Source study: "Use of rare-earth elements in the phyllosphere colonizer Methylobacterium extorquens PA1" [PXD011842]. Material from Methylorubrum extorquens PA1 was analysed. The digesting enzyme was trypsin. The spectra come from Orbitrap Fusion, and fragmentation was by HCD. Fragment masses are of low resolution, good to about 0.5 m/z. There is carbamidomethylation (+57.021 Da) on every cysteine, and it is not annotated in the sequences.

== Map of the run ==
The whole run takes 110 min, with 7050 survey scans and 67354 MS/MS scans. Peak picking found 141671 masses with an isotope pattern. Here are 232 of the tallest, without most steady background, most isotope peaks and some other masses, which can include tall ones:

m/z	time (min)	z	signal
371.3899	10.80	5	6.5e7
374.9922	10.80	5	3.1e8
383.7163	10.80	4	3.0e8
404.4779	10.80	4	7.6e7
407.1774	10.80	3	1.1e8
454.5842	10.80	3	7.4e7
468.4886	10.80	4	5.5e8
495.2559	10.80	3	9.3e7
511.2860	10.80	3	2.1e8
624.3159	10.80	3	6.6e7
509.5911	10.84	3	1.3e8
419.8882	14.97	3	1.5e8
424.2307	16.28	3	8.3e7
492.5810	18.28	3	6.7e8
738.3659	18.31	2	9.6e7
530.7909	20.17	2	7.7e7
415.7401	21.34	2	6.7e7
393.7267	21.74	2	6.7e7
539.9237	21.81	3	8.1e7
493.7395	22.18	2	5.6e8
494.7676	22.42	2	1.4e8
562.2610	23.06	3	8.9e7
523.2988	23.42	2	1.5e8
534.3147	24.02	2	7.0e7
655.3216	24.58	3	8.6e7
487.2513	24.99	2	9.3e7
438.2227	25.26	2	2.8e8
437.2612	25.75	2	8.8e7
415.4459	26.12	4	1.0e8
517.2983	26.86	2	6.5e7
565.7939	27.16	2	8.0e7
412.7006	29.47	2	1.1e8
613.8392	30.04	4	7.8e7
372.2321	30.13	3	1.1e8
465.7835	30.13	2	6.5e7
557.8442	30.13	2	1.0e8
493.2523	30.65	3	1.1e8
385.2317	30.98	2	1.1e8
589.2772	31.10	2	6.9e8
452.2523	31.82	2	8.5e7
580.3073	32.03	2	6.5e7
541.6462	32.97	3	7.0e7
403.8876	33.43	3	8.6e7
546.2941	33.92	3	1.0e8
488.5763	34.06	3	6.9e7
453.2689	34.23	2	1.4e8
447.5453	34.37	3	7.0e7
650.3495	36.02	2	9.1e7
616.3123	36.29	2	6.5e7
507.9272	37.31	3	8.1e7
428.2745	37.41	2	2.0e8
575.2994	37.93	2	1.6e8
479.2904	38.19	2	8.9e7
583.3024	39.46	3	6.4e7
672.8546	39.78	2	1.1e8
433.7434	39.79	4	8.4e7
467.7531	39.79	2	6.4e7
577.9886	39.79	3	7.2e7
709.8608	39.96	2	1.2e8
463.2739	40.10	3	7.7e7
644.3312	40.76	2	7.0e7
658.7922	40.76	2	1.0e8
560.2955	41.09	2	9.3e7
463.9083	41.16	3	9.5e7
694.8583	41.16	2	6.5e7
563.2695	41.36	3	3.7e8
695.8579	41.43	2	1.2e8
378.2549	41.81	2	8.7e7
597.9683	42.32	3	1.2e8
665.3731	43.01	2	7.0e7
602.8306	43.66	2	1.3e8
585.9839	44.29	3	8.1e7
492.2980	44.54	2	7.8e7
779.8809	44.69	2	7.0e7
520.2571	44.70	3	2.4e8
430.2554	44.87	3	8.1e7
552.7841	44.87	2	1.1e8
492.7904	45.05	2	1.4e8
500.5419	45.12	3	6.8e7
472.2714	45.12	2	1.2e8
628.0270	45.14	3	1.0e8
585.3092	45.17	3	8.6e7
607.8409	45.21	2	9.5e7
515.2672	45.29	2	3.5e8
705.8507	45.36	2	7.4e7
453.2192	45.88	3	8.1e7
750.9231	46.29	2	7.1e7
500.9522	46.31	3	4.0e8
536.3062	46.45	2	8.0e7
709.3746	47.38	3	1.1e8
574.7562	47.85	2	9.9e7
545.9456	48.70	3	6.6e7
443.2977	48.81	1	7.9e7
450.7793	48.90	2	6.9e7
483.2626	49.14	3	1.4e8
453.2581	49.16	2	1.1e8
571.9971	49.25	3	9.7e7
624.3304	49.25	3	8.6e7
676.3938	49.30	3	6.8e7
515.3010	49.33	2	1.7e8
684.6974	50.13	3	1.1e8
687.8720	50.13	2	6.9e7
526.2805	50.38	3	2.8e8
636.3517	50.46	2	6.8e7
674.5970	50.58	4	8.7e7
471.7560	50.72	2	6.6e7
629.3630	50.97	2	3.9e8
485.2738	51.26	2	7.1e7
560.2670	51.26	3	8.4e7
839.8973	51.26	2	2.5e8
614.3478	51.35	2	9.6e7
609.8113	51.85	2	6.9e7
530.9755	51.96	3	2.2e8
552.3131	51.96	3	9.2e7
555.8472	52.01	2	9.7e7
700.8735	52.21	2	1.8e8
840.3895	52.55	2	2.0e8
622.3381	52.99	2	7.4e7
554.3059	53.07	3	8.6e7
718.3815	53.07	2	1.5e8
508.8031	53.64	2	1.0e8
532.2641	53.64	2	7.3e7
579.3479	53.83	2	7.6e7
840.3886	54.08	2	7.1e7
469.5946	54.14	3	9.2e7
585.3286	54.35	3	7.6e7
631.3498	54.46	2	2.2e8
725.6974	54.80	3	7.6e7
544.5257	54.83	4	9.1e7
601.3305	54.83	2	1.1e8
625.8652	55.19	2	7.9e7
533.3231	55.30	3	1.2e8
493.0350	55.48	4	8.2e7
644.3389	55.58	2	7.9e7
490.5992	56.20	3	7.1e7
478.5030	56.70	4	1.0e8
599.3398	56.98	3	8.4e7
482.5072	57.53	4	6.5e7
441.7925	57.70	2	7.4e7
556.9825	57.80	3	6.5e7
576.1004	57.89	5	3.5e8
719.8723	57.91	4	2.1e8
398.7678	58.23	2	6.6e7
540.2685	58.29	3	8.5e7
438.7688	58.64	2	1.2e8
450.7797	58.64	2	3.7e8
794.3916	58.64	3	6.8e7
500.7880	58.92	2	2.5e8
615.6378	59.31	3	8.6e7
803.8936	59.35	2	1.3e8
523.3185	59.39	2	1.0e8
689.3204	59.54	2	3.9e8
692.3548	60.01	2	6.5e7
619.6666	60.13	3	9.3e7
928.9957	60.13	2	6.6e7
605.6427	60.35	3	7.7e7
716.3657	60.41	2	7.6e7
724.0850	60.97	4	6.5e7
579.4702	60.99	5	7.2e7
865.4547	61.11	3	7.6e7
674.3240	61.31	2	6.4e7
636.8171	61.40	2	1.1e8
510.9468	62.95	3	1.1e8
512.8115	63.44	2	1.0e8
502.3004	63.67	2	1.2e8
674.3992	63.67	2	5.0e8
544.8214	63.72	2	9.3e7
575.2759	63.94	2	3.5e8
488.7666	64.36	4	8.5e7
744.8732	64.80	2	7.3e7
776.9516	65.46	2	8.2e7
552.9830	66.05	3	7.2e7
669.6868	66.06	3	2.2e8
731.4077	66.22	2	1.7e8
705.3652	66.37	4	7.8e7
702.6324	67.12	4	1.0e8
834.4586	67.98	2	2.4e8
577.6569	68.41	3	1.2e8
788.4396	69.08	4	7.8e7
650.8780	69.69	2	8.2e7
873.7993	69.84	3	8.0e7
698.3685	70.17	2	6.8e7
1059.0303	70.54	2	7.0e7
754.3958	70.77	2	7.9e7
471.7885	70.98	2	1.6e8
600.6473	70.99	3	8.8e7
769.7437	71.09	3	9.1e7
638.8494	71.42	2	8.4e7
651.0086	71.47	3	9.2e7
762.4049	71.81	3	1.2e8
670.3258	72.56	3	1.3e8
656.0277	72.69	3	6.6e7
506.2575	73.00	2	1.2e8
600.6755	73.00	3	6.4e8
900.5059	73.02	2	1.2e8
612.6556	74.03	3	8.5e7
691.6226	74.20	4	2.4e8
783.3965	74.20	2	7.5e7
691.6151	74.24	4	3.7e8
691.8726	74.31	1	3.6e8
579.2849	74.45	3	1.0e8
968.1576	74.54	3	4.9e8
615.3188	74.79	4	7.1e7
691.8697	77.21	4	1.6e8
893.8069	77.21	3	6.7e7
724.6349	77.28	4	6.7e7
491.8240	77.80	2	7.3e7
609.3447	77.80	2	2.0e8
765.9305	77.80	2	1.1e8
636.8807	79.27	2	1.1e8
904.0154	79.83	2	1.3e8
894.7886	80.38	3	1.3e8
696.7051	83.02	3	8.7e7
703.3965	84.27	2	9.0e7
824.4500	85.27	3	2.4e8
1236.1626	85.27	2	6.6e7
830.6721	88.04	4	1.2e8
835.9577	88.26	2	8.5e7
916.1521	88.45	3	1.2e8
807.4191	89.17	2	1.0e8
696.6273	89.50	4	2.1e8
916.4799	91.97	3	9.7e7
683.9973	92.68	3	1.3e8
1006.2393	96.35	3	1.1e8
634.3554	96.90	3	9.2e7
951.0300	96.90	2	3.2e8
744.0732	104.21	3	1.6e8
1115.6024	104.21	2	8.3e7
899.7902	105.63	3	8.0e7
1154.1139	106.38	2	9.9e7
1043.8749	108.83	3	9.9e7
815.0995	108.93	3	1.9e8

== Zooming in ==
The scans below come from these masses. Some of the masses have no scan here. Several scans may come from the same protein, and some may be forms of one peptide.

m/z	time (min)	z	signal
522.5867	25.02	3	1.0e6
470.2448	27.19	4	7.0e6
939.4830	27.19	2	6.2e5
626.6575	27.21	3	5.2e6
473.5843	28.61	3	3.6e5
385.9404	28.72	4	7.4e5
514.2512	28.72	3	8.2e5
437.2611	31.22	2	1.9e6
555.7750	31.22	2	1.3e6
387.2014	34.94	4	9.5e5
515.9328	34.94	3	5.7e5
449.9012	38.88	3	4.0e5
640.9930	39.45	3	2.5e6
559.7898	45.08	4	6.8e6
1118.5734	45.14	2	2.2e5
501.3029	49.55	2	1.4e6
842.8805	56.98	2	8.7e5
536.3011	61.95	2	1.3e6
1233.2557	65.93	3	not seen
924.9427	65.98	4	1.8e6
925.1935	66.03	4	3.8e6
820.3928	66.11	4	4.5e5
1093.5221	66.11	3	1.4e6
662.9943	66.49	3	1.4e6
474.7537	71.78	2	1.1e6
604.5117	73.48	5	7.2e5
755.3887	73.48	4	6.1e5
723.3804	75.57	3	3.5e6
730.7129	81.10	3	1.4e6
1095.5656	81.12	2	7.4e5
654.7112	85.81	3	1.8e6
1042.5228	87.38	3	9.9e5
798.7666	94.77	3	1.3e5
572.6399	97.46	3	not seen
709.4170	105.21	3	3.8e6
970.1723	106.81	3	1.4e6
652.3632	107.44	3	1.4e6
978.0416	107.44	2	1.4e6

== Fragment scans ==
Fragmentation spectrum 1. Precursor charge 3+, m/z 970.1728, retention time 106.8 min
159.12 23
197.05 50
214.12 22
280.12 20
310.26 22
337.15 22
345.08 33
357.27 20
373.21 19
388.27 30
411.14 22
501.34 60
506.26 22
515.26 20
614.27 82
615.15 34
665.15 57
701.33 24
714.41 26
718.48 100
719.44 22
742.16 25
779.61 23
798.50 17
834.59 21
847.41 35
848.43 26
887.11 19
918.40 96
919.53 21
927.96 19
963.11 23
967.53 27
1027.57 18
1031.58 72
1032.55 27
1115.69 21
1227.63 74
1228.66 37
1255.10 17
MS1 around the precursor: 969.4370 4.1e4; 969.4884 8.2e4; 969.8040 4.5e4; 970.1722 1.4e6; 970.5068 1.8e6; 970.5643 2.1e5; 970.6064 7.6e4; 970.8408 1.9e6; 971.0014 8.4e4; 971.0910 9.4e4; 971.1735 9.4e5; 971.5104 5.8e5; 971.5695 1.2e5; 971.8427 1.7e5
Possible identities: {"VSDAAAWWQVVNGPVTPVIAEPDFIAR": 0.99}
Protein: Glutamate--tRNA ligase 2 (gltX2, A9W982, Methylorubrum extorquens)
What each peak is: W immonium at 159.12, b4 at 373.21, y4 at 506.26, b6 at 515.26, y11++ at 614.27, y12++ at 665.15, b7 at 701.33, y13++ at 714.41, y6 at 718.48, y6 isotope at 719.44, y7 at 847.41, y8 at 918.40, y8 isotope at 919.53, y9 at 1031.58, y9 isotope at 1032.55, y11 at 1227.63, y11 isotope at 1228.66

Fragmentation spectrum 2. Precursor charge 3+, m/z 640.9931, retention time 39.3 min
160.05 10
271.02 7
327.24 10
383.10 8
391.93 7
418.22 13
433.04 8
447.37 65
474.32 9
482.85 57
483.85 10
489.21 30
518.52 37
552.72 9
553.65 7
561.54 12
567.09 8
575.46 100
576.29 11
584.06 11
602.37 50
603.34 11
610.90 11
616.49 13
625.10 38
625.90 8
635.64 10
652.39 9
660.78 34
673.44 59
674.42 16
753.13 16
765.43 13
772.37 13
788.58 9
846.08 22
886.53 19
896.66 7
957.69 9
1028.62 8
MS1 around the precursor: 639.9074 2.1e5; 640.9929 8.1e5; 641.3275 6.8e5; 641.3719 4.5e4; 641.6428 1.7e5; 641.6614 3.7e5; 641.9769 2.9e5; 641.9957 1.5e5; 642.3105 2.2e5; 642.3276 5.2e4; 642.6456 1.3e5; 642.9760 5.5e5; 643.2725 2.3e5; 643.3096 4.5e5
Possible identities: {"[+43.0058]-EALRDHQAANVALAGGER": 0.40}
Protein: DUF305 domain-containing protein (BK022_10350, A0A1S1P4X6, Methylorubrum extorquens), if the peptide is right
What each peak is: b6++ at 383.10, y4 at 418.22, b7++ at 447.37, b8++ at 482.85, y5 at 489.21, b9++ at 518.52, b10++ at 575.46, y17+++ at 584.06, y6 at 602.37, y6 isotope at 603.34, b11++ at 625.10, b12++ at 660.78, y7 at 673.44, y7 isotope at 674.42, b6 at 765.43, y9 at 886.53, y10 at 957.69, y11 at 1028.62

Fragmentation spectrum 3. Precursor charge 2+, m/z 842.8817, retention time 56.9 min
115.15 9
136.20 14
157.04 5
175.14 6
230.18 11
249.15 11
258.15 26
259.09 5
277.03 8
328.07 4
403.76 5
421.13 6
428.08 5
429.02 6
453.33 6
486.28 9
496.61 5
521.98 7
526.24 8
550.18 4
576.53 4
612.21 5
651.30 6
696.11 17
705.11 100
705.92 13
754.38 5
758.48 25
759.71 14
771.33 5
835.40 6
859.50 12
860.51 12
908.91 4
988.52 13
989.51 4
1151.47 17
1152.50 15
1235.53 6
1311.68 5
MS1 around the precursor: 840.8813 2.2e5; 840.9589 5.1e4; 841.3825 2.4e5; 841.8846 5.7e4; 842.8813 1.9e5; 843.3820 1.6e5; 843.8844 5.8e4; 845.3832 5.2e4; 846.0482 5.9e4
Possible identities: {"LYPCYETPEELDR": 0.99}
Protein: Glutamate--tRNA ligase 2 (gltX2, A9W982, Methylorubrum extorquens)
What each peak is: Y immonium at 136.20, y1-H2O at 157.04, y1 at 175.14, a2 at 249.15, b2 at 277.03, y9++ at 576.53, y11-H2O++ at 696.11, y11++ at 705.11, y6 at 758.48, y7 at 859.50, y8 at 988.52, y8 isotope at 989.51, y9 at 1151.47, y9 isotope at 1152.50, y10 at 1311.68

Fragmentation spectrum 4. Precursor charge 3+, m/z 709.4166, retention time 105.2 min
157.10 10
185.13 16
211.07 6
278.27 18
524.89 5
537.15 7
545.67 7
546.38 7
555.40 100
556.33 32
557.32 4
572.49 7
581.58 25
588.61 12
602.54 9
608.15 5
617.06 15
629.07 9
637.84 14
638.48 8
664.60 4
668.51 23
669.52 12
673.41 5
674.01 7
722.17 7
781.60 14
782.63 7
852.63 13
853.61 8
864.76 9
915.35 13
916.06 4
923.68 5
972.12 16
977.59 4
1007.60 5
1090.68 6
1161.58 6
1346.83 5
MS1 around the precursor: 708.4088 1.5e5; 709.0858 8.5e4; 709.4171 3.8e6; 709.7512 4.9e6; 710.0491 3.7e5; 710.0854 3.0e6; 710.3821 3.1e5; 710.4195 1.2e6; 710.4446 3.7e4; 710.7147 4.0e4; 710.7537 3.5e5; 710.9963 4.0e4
Possible identities: {"LALTGLDHGPDLAALLPLIGR": 0.99}
Protein: Glutamate--tRNA ligase 2 (gltX2, A9W982, Methylorubrum extorquens)
What each peak is: a2 or y1-H2O at 157.10, b2 at 185.13, y5++ at 278.27, y5 at 555.40, y5 isotope at 556.33, b12++ at 602.54, b13-H2O++ at 629.07, b13++ at 637.84, b14-H2O++ at 664.60, y6 at 668.51, y6 isotope at 669.52, b14++ at 673.41, y14++ at 722.17, y7 at 781.60, y7 isotope at 782.63, y8 at 852.63, y8 isotope at 853.61, y17++ at 864.76, y18++ at 915.35, y9 at 923.68, b11 at 1090.68

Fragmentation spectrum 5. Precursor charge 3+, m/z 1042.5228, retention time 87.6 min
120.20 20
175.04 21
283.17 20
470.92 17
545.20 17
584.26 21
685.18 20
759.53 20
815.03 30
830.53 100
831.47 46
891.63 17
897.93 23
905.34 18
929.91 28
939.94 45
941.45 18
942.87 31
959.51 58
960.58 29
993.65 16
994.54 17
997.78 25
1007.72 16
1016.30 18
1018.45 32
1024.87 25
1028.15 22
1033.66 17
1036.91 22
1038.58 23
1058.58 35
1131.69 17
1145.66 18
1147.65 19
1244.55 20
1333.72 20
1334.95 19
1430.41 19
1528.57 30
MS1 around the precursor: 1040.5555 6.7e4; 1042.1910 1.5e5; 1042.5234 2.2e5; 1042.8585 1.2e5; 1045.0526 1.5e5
Possible identities: {"QPDFLDVGKFPEATFVSTSVEPTSPTTAR at M+1": 0.90}
Protein: YceI family protein (KEC54_04830, A0AAX3WHC0, Methylorubrum extorquens)
What each peak is: F immonium at 120.20, y1 at 175.04, y5 at 545.20, b5-NH3 at 584.26, y8 at 830.53, y8 isotope at 831.47, b17++ at 939.94, y18++ or y9-H2O at 941.45, y9 at 959.51, y9 isotope at 960.58, y10 at 1058.58, y11 at 1145.66, b10 at 1147.65, b11 at 1244.55, y13 at 1333.72

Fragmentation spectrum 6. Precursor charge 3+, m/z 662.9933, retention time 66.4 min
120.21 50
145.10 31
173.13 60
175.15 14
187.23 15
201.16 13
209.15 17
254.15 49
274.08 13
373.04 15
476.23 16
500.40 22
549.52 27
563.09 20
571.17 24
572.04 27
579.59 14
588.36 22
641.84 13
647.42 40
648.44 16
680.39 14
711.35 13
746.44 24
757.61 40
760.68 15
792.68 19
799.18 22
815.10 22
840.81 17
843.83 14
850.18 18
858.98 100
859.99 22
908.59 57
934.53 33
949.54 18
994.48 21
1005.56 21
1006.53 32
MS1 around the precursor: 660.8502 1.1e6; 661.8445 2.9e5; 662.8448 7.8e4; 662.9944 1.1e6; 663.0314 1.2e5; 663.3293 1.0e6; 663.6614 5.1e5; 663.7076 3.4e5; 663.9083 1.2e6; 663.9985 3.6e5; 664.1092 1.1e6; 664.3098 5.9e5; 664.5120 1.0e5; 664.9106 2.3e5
Possible identities: {"ATVSDWANHASTVFPEVR": 0.99}
Protein: Glutamate--cysteine ligase (BK022_18125, A0A1S1P2V8, Methylorubrum extorquens)
What each peak is: F immonium at 120.21, a2 at 145.10, b2 at 173.13, y1 at 175.15, b3-H2O at 254.15, y2 at 274.08, y4 at 500.40, y10++ at 572.04, y5 at 647.42, y5 isotope at 648.44, y6 at 746.44, y13++ at 757.61, y14++ at 815.10, y8 at 934.53, y17-H2O++ at 949.54, y9 at 1005.56

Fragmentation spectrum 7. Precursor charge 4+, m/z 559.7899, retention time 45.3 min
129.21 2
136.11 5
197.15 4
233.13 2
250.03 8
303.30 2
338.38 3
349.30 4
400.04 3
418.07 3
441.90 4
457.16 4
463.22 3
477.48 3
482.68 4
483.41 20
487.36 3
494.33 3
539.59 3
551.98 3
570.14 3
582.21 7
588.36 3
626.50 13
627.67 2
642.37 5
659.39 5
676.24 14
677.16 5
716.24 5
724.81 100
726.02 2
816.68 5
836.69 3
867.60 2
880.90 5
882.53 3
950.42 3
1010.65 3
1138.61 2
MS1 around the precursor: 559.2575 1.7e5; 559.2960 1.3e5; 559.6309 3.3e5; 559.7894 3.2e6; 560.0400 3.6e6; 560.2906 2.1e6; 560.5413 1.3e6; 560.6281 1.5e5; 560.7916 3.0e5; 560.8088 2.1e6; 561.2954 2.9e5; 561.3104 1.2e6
Possible identities: {"NYAQQALPVLQQHYAHAQR": 0.99}
Protein: DUF305 domain-containing protein (BK022_10350, A0A1S1P4X6, Methylorubrum extorquens)
What each peak is: Y immonium at 136.11, a2 at 250.03, y2 at 303.30, b3 at 349.30, y7++ at 441.90, b4 at 477.48, y12+++ at 483.41, y4-NH3 at 494.33, y9++ at 570.14, b5-NH3 at 588.36, y10++ at 626.50, b6-NH3 at 659.39, y11++ or b6 at 676.24, y12++ at 724.81, y14++ at 816.68, y15++ at 880.90, y7 at 882.53, y8 at 1010.65, y9 at 1138.61

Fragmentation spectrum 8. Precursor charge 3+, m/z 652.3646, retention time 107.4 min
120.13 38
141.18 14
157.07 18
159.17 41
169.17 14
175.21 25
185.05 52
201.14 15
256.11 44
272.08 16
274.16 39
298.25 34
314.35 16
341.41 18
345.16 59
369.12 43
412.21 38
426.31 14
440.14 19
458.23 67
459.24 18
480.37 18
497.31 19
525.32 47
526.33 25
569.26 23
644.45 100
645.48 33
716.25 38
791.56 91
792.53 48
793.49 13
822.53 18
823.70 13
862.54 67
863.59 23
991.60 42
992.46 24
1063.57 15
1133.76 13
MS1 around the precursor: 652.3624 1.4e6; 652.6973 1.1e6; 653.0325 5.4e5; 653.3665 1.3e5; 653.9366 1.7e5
Possible identities: {"LAALGVPAEAAEAFWLAVR": 0.99}
Protein: Glutamate--tRNA ligase 2 (gltX2, A9W982, Methylorubrum extorquens)
What each peak is: F immonium at 120.13, a2 or y1-H2O at 157.07, W immonium at 159.17, y1 at 175.21, b2 at 185.05, b3 at 256.11, y2 at 274.16, y3 at 345.16, b4 at 369.12, b9++ at 412.21, b5 at 426.31, y4-H2O at 440.14, y4 at 458.23, y4 isotope at 459.24, a6 at 497.31, b6 at 525.32, y5 at 644.45, y5 isotope at 645.48, y13++ at 716.25, y6 at 791.56, y6 isotope at 792.53, b9 at 822.53, y7 at 862.54, y7 isotope at 863.59, y8 at 991.60, y8 isotope at 992.46, y10 at 1133.76

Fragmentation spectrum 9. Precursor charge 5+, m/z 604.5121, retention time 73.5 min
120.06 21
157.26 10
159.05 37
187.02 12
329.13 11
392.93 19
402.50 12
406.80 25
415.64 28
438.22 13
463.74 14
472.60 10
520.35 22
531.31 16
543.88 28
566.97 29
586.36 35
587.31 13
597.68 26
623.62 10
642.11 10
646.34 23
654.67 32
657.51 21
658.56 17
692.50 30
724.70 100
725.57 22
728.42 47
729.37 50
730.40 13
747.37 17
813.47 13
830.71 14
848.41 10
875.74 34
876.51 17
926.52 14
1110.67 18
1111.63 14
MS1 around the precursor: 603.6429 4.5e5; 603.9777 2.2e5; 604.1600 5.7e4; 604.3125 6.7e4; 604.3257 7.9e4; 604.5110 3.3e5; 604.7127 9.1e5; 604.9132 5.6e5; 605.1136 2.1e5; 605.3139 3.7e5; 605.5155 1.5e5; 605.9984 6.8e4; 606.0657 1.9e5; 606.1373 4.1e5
Possible identities: {"ARDTSDTTPLTTRDELIAWFAAGEKPR": 0.99}
Protein: Glutamate--cysteine ligase (BK022_18125, A0A1S1P2V8, Methylorubrum extorquens)
What each peak is: F immonium at 120.06, W immonium at 159.05, y8++ at 438.22, b5 at 531.31, y10++ at 566.97, y5 at 586.36, y5 isotope at 587.31, y11++ at 623.62, b6 at 646.34, y17+++ at 654.67, y6 at 657.51, y19+++ at 724.70, y7 at 728.42, b7-H2O at 729.37, b7-H2O isotope at 730.40, b7 at 747.37, b8 at 848.41, y8 at 875.74

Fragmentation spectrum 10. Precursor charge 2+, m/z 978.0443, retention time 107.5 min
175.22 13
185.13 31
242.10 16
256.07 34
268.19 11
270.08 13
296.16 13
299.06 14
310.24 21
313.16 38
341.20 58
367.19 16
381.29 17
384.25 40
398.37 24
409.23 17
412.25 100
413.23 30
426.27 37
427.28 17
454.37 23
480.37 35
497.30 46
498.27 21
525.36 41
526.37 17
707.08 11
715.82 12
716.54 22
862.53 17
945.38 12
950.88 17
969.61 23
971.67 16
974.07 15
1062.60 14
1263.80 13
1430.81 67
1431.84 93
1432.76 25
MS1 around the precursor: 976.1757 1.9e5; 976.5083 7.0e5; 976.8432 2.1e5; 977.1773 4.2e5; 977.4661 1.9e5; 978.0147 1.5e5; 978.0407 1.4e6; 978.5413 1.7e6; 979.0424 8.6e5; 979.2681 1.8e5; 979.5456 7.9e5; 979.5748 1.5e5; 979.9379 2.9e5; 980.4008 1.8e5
Same neutral mass as scan 8, at another charge and at about the same time. The peaks in common include that scan's b2, b3, b5, b6, y1, y7 and y13++.
Possible identities: {"LAALGVPAEAAEAFWLAVR": 0.90}
Protein: Glutamate--tRNA ligase 2 (gltX2, A9W982, Methylorubrum extorquens)
What each peak is: y1 at 175.22, b2 at 185.13, b3 at 256.07, a4 at 341.20, a5 at 398.37, b5-NH3 at 409.23, b5 at 426.27, a6 at 497.30, b6 at 525.36, b6 isotope at 526.37, y13-H2O++ at 707.08, y13++ at 715.82, y7 at 862.53, y9 at 1062.60, y13 at 1430.81

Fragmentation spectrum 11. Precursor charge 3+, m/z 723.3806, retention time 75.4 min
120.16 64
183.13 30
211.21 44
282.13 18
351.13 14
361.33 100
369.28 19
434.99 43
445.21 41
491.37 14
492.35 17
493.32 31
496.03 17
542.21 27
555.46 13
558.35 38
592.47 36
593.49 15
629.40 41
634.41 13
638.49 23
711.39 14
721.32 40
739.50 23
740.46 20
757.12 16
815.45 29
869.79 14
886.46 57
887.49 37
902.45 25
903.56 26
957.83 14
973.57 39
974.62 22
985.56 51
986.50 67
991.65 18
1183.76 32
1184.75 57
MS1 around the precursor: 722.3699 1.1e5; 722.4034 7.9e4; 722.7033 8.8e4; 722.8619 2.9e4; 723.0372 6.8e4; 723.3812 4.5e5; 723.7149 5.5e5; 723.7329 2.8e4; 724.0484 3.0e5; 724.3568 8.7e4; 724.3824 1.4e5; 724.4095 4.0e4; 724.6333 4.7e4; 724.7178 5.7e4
Possible identities: {"HGAGPAFTFVPLASGEALAQAR": 0.99}
Protein: PhzF family phenazine biosynthesis protein (KEC54_15050, A0AAX3W8X9, Methylorubrum extorquens)
What each peak is: F immonium at 120.16, y4 at 445.21, b6 at 491.37, b10++ at 493.32, b11++ at 542.21, y5 at 558.35, y12++ at 592.47, y6 at 629.40, b7 at 638.49, a8 at 711.39, b8 at 739.50, y15-H2O++ at 757.12, y8 at 815.45, b9 at 886.46, b9 isotope at 887.49, y9 at 902.45, y10 at 973.57, y10 isotope at 974.62, b10 at 985.56, y12 at 1183.76

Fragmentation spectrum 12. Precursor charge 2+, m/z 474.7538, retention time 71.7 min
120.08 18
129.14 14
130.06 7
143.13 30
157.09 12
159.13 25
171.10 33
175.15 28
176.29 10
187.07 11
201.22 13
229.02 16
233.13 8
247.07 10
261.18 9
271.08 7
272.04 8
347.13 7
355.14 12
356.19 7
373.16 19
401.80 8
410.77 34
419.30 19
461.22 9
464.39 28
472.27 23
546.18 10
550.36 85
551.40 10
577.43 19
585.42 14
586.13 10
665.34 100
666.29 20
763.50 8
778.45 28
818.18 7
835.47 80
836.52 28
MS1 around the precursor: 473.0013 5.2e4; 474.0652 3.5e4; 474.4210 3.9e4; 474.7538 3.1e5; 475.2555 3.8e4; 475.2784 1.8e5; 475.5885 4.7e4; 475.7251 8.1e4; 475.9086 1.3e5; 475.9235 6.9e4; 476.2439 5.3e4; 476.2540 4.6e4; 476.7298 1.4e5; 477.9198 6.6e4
Possible identities: {"LGLDMMLR": 0.99}
Protein: Glutamate--cysteine ligase (BK022_18125, A0A1S1P2V8, Methylorubrum extorquens)
What each peak is: a2 at 143.13, y1-H2O at 157.09, b2 at 171.10, y1 at 175.15, y2-NH3 at 271.08, y3 at 419.30, y4 at 550.36, y4 isotope at 551.40, y5 at 665.34, y5 isotope at 666.29, y6 at 778.45, y7 at 835.47, y7 isotope at 836.52

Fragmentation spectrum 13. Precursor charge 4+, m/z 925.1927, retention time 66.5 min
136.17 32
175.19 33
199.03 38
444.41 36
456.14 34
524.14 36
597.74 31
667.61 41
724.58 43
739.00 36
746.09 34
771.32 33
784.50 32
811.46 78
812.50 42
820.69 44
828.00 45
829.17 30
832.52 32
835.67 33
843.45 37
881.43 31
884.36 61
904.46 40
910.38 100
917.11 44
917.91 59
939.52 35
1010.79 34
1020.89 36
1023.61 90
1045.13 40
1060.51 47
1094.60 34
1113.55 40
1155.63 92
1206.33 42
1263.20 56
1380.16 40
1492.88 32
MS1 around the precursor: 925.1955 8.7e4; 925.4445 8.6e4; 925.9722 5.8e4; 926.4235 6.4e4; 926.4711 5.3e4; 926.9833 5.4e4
Possible identities: {"FDRVYGQQQVMAHQMSISMAQSYAQSGPNPALR at M+1": 0.25}
Protein: DUF305 domain-containing protein (BK022_10350, A0A1S1P4X6, Methylorubrum extorquens), if the peptide is right
What each peak is: Y immonium at 136.17, y1 at 175.19, y6 at 667.61, y7 at 724.58, y8 at 811.46, y8 isotope at 812.50, y9 or y18++ at 939.52, y10 or b17++ at 1010.79

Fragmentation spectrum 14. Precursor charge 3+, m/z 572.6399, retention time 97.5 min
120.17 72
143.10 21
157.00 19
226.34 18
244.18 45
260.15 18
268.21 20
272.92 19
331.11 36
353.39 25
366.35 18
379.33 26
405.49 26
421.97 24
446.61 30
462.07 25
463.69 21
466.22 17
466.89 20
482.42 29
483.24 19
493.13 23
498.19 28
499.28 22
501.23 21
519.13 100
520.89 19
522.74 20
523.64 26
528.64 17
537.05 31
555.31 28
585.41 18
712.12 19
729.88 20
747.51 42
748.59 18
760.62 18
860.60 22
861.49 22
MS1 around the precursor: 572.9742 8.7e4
Possible identities: {"AAEPLGIGFLDLGMSPK": 0.99}
Protein: Glutamate--cysteine ligase (BK022_18125, A0A1S1P2V8, Methylorubrum extorquens)
What each peak is: F immonium at 120.17, b2 at 143.10, y2 at 244.18, y5++ at 260.15, y3 at 331.11, y4 at 462.07, b5 at 482.42, y5-H2O at 501.23, y5 at 519.13, y7 at 747.51, y7 isotope at 748.59, y8 at 860.60

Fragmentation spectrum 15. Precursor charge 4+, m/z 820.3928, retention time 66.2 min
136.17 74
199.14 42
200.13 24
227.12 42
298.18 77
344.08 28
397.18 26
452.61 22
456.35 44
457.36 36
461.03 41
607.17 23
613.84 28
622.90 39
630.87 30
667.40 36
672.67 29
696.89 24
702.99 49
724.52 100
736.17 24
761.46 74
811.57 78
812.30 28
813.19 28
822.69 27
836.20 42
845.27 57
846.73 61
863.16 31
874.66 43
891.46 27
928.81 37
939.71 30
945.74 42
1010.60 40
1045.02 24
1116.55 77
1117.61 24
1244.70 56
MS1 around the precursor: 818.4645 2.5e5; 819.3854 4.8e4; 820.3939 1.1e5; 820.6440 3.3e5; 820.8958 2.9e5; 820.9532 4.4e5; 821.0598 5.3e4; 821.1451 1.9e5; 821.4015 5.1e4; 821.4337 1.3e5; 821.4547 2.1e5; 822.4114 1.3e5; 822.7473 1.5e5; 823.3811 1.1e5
Possible identities: {"VYGQQQVMAHQMSISMAQSYAQSGPNPALR": 0.90}
Protein: DUF305 domain-containing protein (BK022_10350, A0A1S1P4X6, Methylorubrum extorquens)
What each peak is: Y immonium at 136.17, y4 at 456.35, y12++ at 630.87, y6 at 667.40, y7 at 724.52, y8 at 811.57, b15-H2O++ at 836.20, b15++ at 845.27, y18++ or y9 at 939.71, y10 at 1010.60

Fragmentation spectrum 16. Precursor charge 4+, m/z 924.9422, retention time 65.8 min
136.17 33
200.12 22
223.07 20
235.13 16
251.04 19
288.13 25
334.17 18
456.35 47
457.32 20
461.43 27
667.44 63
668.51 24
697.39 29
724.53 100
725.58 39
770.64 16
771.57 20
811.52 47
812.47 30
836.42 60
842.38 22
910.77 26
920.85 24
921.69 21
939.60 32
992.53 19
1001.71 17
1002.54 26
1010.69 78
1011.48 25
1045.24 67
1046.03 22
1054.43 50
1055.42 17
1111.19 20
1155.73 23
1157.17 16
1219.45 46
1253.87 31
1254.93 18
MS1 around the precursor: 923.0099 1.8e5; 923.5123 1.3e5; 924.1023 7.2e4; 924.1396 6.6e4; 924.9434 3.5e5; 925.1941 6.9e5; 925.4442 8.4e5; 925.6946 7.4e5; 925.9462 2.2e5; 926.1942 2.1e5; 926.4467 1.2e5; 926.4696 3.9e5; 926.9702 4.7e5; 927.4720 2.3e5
Relative to scan 15, this peptide measures about 418.20 Da heavier. Shared peaks include that scan's y4, y6, y7 and y8. Shifted by that mass, divided by the ion's charge: scan 15's b15++ to 1054.43 (b18++ here).
Possible identities: {"FDRVYGQQQVMAHQMSISMAQSYAQSGPNPALR": 0.90}
Protein: DUF305 domain-containing protein (BK022_10350, A0A1S1P4X6, Methylorubrum extorquens)
What each peak is: Y immonium at 136.17, a2 at 235.13, y2 at 288.13, y6++ at 334.17, y4 at 456.35, y4 isotope at 457.32, y6 at 667.44, y6 isotope at 668.51, y7 at 724.53, y7 isotope at 725.58, b20+++ at 770.64, y8 at 811.52, y8 isotope at 812.47, b22+++ at 842.38, b15++ at 910.77, y9 at 939.60, b17-H2O++ at 1001.71, y10 or b17++ at 1010.69, b18-H2O++ at 1045.24, b18++ at 1054.43, b21++ at 1219.45, b22-H2O++ at 1253.87

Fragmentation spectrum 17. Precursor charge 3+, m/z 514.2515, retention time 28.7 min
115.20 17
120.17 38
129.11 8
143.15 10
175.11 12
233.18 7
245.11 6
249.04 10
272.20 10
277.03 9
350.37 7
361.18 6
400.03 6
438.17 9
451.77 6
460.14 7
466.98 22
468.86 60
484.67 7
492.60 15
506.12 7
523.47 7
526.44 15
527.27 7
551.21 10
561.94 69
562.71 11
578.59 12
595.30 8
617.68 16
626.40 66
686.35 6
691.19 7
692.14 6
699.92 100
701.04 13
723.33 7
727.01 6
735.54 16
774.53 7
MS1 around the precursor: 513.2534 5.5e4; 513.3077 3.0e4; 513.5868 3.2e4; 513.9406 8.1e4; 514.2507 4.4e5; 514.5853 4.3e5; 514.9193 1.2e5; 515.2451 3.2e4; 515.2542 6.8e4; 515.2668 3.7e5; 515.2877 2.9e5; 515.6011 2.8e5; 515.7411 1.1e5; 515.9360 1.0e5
Possible identities: {"AAFEADGRQPHWR": 0.99}
Protein: Glutamate--tRNA ligase 2 (gltX2, A9W982, Methylorubrum extorquens)
What each peak is: a2 at 115.20, F immonium at 120.17, b2 at 143.15, y1 at 175.11, b3-H2O at 272.20, y2 at 361.18, y11+++ at 466.98, y7++ at 468.86, y8++ at 526.44, y9++ at 561.94, y4 at 595.30, y10++ at 626.40, y11++ at 699.92, y5 at 723.33, y12++ at 735.54

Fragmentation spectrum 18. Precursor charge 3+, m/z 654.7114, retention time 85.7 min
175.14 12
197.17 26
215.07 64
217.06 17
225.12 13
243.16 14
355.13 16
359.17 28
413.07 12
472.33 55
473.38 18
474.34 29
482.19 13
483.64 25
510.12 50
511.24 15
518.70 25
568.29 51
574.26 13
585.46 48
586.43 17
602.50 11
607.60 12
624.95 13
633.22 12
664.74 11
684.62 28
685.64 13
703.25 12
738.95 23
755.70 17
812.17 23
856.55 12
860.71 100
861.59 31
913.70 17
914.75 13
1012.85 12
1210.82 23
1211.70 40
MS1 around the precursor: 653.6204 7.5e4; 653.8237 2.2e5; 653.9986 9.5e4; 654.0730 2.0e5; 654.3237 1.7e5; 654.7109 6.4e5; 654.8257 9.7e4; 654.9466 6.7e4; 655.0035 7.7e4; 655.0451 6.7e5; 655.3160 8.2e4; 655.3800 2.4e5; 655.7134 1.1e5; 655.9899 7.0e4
Possible identities: {"ELPFAGHPTVGTAVLLALR": 0.99}
Protein: PhzF family phenazine biosynthesis protein (KEC54_15050, A0AAX3W8X9, Methylorubrum extorquens)
What each peak is: y1 at 175.14, a2 at 215.07, b2-H2O at 225.12, b2 at 243.16, y3 at 359.17, y4 at 472.33, y4 isotope at 473.38, y17-H2O+++ or y5-NH3 at 568.29, y17+++ at 574.26, y5 at 585.46, y5 isotope at 586.43, y6 at 684.62, y6 isotope at 685.64, y14++ at 703.25, y7 at 755.70, y16++ at 812.17, y8 at 856.55, y17++ at 860.71, y9 at 913.70, y10 at 1012.85, y12 at 1210.82

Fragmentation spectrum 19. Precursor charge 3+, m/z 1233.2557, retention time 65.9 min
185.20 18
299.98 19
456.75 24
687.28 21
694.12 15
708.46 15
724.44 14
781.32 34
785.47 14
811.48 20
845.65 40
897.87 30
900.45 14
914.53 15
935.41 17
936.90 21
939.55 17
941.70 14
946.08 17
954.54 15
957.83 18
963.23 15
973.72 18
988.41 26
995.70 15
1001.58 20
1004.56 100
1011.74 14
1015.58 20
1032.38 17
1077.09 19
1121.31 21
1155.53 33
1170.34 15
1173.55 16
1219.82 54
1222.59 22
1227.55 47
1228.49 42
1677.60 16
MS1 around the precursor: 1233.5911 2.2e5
Possible identities: {"FDRVYGQQ[+0.9840]QVMAHQMSISMAQSYAQSGPNPALR": 0.35, "FDRVYGQ[+0.9840]QQVMAHQMSISMAQSYAQSGPNPALR": 0.35, "FDRVYGQQQ[+0.9840]VMAHQMSISMAQSYAQSGPNPALR": 0.10}
Localization is not certain.
Protein: DUF305 domain-containing protein (BK022_10350, A0A1S1P4X6, Methylorubrum extorquens)
What each peak is under the best match: y7 at 724.44, b13++ at 781.32, y8 at 811.48, b14++ at 845.65, y9 or y18++ at 939.55, b16++ at 954.54, b25+++ at 963.23, y19++ at 1004.56, b20++ at 1155.53, y11 at 1173.55, b21++ at 1219.82, b10 at 1222.59, prec-H2O+++ at 1227.55, y16 at 1677.60

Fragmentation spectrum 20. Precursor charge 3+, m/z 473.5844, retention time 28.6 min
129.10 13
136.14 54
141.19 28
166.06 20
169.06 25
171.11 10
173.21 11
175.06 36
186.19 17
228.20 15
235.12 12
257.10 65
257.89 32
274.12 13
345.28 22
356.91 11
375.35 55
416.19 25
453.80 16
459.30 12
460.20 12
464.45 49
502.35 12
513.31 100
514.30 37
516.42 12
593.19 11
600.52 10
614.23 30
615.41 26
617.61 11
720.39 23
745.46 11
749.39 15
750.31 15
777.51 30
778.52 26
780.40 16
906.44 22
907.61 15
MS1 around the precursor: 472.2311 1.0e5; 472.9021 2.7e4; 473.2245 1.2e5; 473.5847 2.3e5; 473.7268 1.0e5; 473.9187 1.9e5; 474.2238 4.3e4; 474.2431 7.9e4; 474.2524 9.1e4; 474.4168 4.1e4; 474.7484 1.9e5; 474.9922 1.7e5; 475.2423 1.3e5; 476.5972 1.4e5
Possible identities: {"SLREAGYEPAAVR": 0.99}
Protein: Glutamate--tRNA ligase 2 (gltX2, A9W982, Methylorubrum extorquens)
What each peak is: Y immonium at 136.14, a2 or y3++ at 173.21, y1 at 175.06, y5++ or y2-NH3 at 257.10, y2 at 274.12, y3 at 345.28, y4 at 416.19, b8++ at 453.80, b9++ at 502.35, y5 at 513.31, y5 isotope at 514.30, b6 at 614.23, b7 at 777.51, b8 at 906.44, b8 isotope at 907.61

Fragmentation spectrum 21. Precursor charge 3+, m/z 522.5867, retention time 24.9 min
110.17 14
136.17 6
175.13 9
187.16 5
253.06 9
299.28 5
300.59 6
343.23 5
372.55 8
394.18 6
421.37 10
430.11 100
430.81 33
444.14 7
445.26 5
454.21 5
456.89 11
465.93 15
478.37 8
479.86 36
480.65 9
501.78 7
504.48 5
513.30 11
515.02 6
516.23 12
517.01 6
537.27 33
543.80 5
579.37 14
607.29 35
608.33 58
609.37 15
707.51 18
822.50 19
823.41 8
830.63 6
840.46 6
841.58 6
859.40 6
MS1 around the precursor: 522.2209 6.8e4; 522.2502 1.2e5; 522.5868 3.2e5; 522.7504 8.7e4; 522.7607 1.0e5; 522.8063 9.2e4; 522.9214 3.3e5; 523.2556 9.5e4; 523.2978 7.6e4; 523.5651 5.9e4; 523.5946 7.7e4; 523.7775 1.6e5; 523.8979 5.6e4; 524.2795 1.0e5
Possible identities: {"RGETYHDVAGASFR": 0.99}
Protein: Glutamate--cysteine ligase (BK022_18125, A0A1S1P2V8, Methylorubrum extorquens)
What each peak is: H immonium at 110.17, Y immonium at 136.17, y1 at 175.13, b3 at 343.23, b7-H2O++ at 421.37, b7++ at 430.11, b4 at 444.14, b8++ at 479.86, y5 at 537.27, b10++ at 543.80, b11++ or a5 at 579.37, b5 at 607.29, y6 at 608.33, y6 isotope at 609.37, y7 at 707.51, y8 at 822.50, y8 isotope at 823.41, b7 at 859.40

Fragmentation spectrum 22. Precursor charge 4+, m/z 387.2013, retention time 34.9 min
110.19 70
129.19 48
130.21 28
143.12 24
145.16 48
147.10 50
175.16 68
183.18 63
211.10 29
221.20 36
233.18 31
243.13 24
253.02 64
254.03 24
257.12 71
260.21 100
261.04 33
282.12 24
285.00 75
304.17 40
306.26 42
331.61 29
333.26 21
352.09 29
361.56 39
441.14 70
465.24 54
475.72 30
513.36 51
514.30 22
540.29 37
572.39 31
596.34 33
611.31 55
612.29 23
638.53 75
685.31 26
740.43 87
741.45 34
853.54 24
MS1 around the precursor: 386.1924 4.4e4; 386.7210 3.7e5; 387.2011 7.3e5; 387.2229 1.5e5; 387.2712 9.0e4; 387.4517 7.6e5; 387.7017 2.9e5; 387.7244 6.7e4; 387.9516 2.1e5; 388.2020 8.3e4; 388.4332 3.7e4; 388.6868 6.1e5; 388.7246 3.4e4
Possible identities: {"LVHDMPLEAVHER": 0.99}
Protein: Glutamate--tRNA ligase 2 (gltX2, A9W982, Methylorubrum extorquens)
What each peak is: H immonium at 110.19, y1 at 175.16, y3++ at 221.20, b4++ at 233.18, y2 at 304.17, y5++ at 306.26, y3 at 441.14, b4 at 465.24, y8++ at 475.72, y4 at 540.29, b5 at 596.34, y5 at 611.31, y5 isotope at 612.29, y6 at 740.43, y6 isotope at 741.45, y7 at 853.54

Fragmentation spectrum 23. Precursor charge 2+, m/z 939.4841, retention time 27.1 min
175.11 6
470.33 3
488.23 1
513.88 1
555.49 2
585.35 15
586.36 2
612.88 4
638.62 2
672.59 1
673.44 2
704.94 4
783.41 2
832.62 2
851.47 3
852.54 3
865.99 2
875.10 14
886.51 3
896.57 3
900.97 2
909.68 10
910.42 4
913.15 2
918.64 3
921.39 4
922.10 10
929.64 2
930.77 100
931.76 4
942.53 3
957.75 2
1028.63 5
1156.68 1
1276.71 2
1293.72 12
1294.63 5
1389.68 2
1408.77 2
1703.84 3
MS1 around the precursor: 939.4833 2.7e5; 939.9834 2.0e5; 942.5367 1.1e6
Possible identities: {"EALRDHQAANVALAGGER": 0.99}
Protein: DUF305 domain-containing protein (BK022_10350, A0A1S1P4X6, Methylorubrum extorquens)
What each peak is: y1 at 175.11, b4 at 470.33, b5 at 585.35, b5 isotope at 586.36, y7 at 673.44, y14++ at 704.94, b17++ at 852.54, y17++ at 875.10, y9 at 886.51, b8 at 921.39, prec-H2O++ at 930.77, y11 at 1028.63, y12 at 1156.68, y13 at 1293.72, y13 isotope at 1294.63, b13 at 1389.68, y14 at 1408.77, b17 at 1703.84

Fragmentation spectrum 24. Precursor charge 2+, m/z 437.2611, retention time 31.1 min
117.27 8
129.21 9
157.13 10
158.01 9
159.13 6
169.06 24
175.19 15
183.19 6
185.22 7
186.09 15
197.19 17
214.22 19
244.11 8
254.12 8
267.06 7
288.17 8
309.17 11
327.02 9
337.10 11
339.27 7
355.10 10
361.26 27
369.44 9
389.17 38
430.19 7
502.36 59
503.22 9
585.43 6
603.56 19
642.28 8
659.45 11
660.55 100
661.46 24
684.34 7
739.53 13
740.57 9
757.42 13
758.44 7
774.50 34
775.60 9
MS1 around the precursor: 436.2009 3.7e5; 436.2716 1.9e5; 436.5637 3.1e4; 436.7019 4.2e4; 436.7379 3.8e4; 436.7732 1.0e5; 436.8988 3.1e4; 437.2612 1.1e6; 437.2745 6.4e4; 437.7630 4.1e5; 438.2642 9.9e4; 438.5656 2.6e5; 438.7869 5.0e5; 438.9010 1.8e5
Possible identities: {"VNGTLTLR": 0.99}
Protein: YceI family protein (KEC54_04830, A0AAX3WHC0, Methylorubrum extorquens)
What each peak is: y1-H2O at 157.13, y1 at 175.19, a2 at 186.09, b2-NH3 at 197.19, b2 at 214.22, b3-NH3 at 254.12, y2 at 288.17, y3 at 389.17, y4 at 502.36, y4 isotope at 503.22, y5-H2O at 585.43, y5 at 603.56, y6 at 660.55, y6 isotope at 661.46, y7 at 774.50, y7 isotope at 775.60

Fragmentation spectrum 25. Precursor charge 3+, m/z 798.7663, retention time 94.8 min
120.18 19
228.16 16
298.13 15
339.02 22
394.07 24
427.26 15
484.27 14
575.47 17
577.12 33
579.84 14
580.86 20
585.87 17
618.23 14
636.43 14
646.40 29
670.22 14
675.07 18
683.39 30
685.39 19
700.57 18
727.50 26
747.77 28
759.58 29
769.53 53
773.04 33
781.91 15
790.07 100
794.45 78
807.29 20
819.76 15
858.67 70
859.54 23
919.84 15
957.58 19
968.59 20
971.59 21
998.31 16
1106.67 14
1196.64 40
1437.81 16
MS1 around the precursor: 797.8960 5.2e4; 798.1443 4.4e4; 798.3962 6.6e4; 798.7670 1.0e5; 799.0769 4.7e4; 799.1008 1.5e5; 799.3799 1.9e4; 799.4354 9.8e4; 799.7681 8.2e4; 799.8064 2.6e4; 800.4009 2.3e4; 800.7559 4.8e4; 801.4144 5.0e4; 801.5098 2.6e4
Possible identities: {"[-17.0265]-QGVAMGRPSTIDLQVVIAEGTLR": 0.90}
Protein: PhzF family phenazine biosynthesis protein (KEC54_15050, A0AAX3W8X9, Methylorubrum extorquens)
What each peak is: b4 at 339.02, y5 at 575.47, y6 at 646.40, b7 at 683.39, y7 at 759.58, y8 at 858.67, y8 isotope at 859.54, y9 at 957.58, b10 at 968.59, b12 at 1196.64, b14 at 1437.81

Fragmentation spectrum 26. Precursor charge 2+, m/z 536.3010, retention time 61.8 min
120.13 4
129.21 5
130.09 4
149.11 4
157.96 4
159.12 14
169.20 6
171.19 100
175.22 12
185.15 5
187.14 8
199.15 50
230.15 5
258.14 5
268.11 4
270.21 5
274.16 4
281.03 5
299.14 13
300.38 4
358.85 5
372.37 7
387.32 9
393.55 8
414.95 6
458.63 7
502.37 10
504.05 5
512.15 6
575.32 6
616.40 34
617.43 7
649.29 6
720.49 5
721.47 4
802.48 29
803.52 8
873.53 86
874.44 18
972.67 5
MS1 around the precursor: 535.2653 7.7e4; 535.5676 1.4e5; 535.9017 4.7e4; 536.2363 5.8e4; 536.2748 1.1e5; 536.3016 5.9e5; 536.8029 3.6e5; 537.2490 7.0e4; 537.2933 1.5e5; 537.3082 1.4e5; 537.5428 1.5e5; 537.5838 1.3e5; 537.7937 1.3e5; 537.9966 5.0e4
Possible identities: {"VVAWNDLVR": 0.99}
Protein: Glutamate--tRNA ligase 2 (gltX2, A9W982, Methylorubrum extorquens)
What each peak is: W immonium at 159.12, a2 at 171.19, y1 at 175.22, b2 at 199.15, b3 at 270.21, y2 at 274.16, y3 at 387.32, y4 at 502.37, y5 at 616.40, y5 isotope at 617.43, y6 at 802.48, y6 isotope at 803.52, y7 at 873.53, y7 isotope at 874.44, y8 at 972.67

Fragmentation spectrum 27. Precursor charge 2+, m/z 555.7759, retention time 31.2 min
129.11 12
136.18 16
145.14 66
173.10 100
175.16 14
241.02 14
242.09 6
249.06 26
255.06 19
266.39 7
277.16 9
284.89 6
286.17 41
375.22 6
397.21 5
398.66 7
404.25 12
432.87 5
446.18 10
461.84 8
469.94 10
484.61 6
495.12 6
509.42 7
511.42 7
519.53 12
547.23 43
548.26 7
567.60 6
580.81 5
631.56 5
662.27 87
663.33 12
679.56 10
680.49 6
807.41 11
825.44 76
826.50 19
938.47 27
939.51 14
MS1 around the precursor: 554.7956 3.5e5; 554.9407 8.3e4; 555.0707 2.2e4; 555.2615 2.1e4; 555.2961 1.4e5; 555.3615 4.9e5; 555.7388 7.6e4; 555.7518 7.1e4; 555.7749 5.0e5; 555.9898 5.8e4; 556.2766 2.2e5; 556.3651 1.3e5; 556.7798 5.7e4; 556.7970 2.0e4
Possible identities: {"TALYDTAAER": 0.99}
Protein: Glutamate--tRNA ligase 2 (gltX2, A9W982, Methylorubrum extorquens)
What each peak is: Y immonium at 136.18, a2 at 145.14, b2 at 173.10, y1 at 175.16, b3 at 286.17, y3 at 375.22, y7-H2O++ at 404.25, y4 at 446.18, y8++ at 469.94, y6 at 662.27, y6 isotope at 663.33, b8 at 807.41, y7 at 825.44, y7 isotope at 826.50, y8 at 938.47, y8 isotope at 939.51

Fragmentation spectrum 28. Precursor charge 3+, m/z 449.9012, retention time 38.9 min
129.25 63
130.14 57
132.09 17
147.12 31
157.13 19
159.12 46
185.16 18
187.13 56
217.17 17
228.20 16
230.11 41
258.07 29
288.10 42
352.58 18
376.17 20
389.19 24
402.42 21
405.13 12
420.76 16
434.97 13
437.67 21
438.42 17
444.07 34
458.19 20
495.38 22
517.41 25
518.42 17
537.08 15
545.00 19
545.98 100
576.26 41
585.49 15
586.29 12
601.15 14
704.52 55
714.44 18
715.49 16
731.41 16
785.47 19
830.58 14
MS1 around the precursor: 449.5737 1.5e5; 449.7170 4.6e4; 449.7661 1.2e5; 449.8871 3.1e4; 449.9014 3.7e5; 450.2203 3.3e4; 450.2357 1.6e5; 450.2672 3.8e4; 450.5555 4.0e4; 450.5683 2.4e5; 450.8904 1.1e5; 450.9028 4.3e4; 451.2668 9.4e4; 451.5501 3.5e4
Possible identities: {"AWTDAVKAETGAK": 0.99}
Protein: Glutamate--tRNA ligase 2 (gltX2, A9W982, Methylorubrum extorquens)
What each peak is: y1 at 147.12, W immonium at 159.12, a2 at 230.11, b2 at 258.07, y7++ at 352.58, y4 at 376.17, y8++ at 402.42, y9++ at 437.67, prec-H2O+++ at 444.07, y10++ at 495.38, y11++ at 545.98, y6 at 576.26, b12++ at 601.15, y7 at 704.52

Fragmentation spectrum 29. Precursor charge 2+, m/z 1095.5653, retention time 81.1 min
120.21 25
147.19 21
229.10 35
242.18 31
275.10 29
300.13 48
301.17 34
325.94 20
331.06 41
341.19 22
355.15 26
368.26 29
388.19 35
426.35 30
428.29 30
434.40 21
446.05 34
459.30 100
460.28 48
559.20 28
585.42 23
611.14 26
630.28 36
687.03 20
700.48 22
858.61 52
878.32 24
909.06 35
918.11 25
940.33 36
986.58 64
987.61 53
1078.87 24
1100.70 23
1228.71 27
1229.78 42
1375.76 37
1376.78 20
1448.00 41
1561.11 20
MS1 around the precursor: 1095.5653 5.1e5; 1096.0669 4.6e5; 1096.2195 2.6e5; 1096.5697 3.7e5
Possible identities: {"LDAMQANAFEIQSAQIALQK": 0.99}
Protein: DUF305 domain-containing protein (BK022_10350, A0A1S1P4X6, Methylorubrum extorquens)
What each peak is: F immonium at 120.21, y1 at 147.19, b2 at 229.10, y2 at 275.10, b3 at 300.13, y3 at 388.19, y4 at 459.30, b5 at 559.20, b6 at 630.28, y6 at 700.48, y8 at 858.61, y9 at 986.58, y11 at 1228.71, y12 at 1375.76, y12 isotope at 1376.78

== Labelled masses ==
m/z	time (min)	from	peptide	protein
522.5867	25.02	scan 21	RGETYHDVAGASFR	Glutamate--cysteine ligase (A0A1S1P2V8)
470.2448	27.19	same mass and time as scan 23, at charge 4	EALRDHQAANVALAGGER	DUF305 domain-containing protein (A0A1S1P4X6)
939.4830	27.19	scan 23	EALRDHQAANVALAGGER	DUF305 domain-containing protein (A0A1S1P4X6)
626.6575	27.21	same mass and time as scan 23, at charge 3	EALRDHQAANVALAGGER	DUF305 domain-containing protein (A0A1S1P4X6)
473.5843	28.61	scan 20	SLREAGYEPAAVR	gltX2
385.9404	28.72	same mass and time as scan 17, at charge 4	AAFEADGRQPHWR	gltX2
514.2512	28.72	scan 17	AAFEADGRQPHWR	gltX2
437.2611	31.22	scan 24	VNGTLTLR	YceI family protein (A0AAX3WHC0)
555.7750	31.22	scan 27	TALYDTAAER	gltX2
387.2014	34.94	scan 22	LVHDMPLEAVHER	gltX2
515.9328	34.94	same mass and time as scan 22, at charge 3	LVHDMPLEAVHER	gltX2
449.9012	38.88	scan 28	AWTDAVKAETGAK	gltX2
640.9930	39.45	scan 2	[+43.0058]-EALRDHQAANVALAGGER (only a guess)	DUF305 domain-containing protein (A0A1S1P4X6), if the peptide is right
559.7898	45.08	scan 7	NYAQQALPVLQQHYAHAQR	DUF305 domain-containing protein (A0A1S1P4X6)
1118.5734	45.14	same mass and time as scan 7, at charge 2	NYAQQALPVLQQHYAHAQR	DUF305 domain-containing protein (A0A1S1P4X6)
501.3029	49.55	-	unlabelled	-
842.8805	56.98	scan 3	LYPCYETPEELDR	gltX2
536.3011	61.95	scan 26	VVAWNDLVR	gltX2
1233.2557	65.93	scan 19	FDRVYGQQ[+0.9840]QVMAHQMSISMAQSYAQSGPNPALR (site uncertain)	DUF305 domain-containing protein (A0A1S1P4X6)
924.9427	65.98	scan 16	FDRVYGQQQVMAHQMSISMAQSYAQSGPNPALR	DUF305 domain-containing protein (A0A1S1P4X6)
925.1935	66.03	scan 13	FDRVYGQQQVMAHQMSISMAQSYAQSGPNPALR at M+1 (only a guess)	DUF305 domain-containing protein (A0A1S1P4X6), if the peptide is right
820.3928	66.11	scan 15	VYGQQQVMAHQMSISMAQSYAQSGPNPALR	DUF305 domain-containing protein (A0A1S1P4X6)
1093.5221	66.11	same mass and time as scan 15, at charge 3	VYGQQQVMAHQMSISMAQSYAQSGPNPALR	DUF305 domain-containing protein (A0A1S1P4X6)
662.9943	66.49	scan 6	ATVSDWANHASTVFPEVR	Glutamate--cysteine ligase (A0A1S1P2V8)
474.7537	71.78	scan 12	LGLDMMLR	Glutamate--cysteine ligase (A0A1S1P2V8)
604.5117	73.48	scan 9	ARDTSDTTPLTTRDELIAWFAAGEKPR	Glutamate--cysteine ligase (A0A1S1P2V8)
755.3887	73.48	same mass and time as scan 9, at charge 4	ARDTSDTTPLTTRDELIAWFAAGEKPR	Glutamate--cysteine ligase (A0A1S1P2V8)
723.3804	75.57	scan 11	HGAGPAFTFVPLASGEALAQAR	PhzF family phenazine biosynthesis protein (A0AAX3W8X9)
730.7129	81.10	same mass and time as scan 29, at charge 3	LDAMQANAFEIQSAQIALQK	DUF305 domain-containing protein (A0A1S1P4X6)
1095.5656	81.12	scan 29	LDAMQANAFEIQSAQIALQK	DUF305 domain-containing protein (A0A1S1P4X6)
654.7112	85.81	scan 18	ELPFAGHPTVGTAVLLALR	PhzF family phenazine biosynthesis protein (A0AAX3W8X9)
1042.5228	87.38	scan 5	QPDFLDVGKFPEATFVSTSVEPTSPTTAR at M+1	YceI family protein (A0AAX3WHC0)
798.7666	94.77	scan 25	[-17.0265]-QGVAMGRPSTIDLQVVIAEGTLR	PhzF family phenazine biosynthesis protein (A0AAX3W8X9)
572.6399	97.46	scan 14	AAEPLGIGFLDLGMSPK	Glutamate--cysteine ligase (A0A1S1P2V8)
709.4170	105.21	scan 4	LALTGLDHGPDLAALLPLIGR	gltX2
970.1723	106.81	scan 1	VSDAAAWWQVVNGPVTPVIAEPDFIAR	gltX2
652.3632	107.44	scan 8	LAALGVPAEAAEAFWLAVR	gltX2
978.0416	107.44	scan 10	LAALGVPAEAAEAFWLAVR	gltX2

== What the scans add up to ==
- Scans 1, 3, 4, 8, 10, 17, 20, 22, 26, 27 and 28: 10 peptides of Glutamate--tRNA ligase 2 (gltX2, A9W982, Methylorubrum extorquens). These scans cover residues 80-89, 96-108, 135-147, 154-162, 254-266, 315-346, 352-378, 395-407 and 417-437 of its 449 residues.
- Scans 5 and 24: 2 peptides of YceI family protein (KEC54_04830, A0AAX3WHC0, Methylorubrum extorquens). These scans cover residues 114-150 of its 213 residues.
- Scans 6, 9, 12, 14 and 21: 5 peptides of Glutamate--cysteine ligase (BK022_18125, A0A1S1P2V8, Methylorubrum extorquens). These scans cover residues 2-28, 127-143, 170-177, 270-283 and 298-315 of its 456 residues.
- Scans 7, 15, 16, 19, 23 and 29: 5 peptides of DUF305 domain-containing protein (BK022_10350, A0A1S1P4X6, Methylorubrum extorquens). These scans cover residues 29-48, 60-77 and 180-231 of its 236 residues. Scans 2 and 13 may belong here too.
- Scans 11, 18 and 25: 3 peptides of PhzF family phenazine biosynthesis protein (KEC54_15050, A0AAX3W8X9, Methylorubrum extorquens). These scans cover residues 71-89, 170-191 and 268-290 of its 309 residues.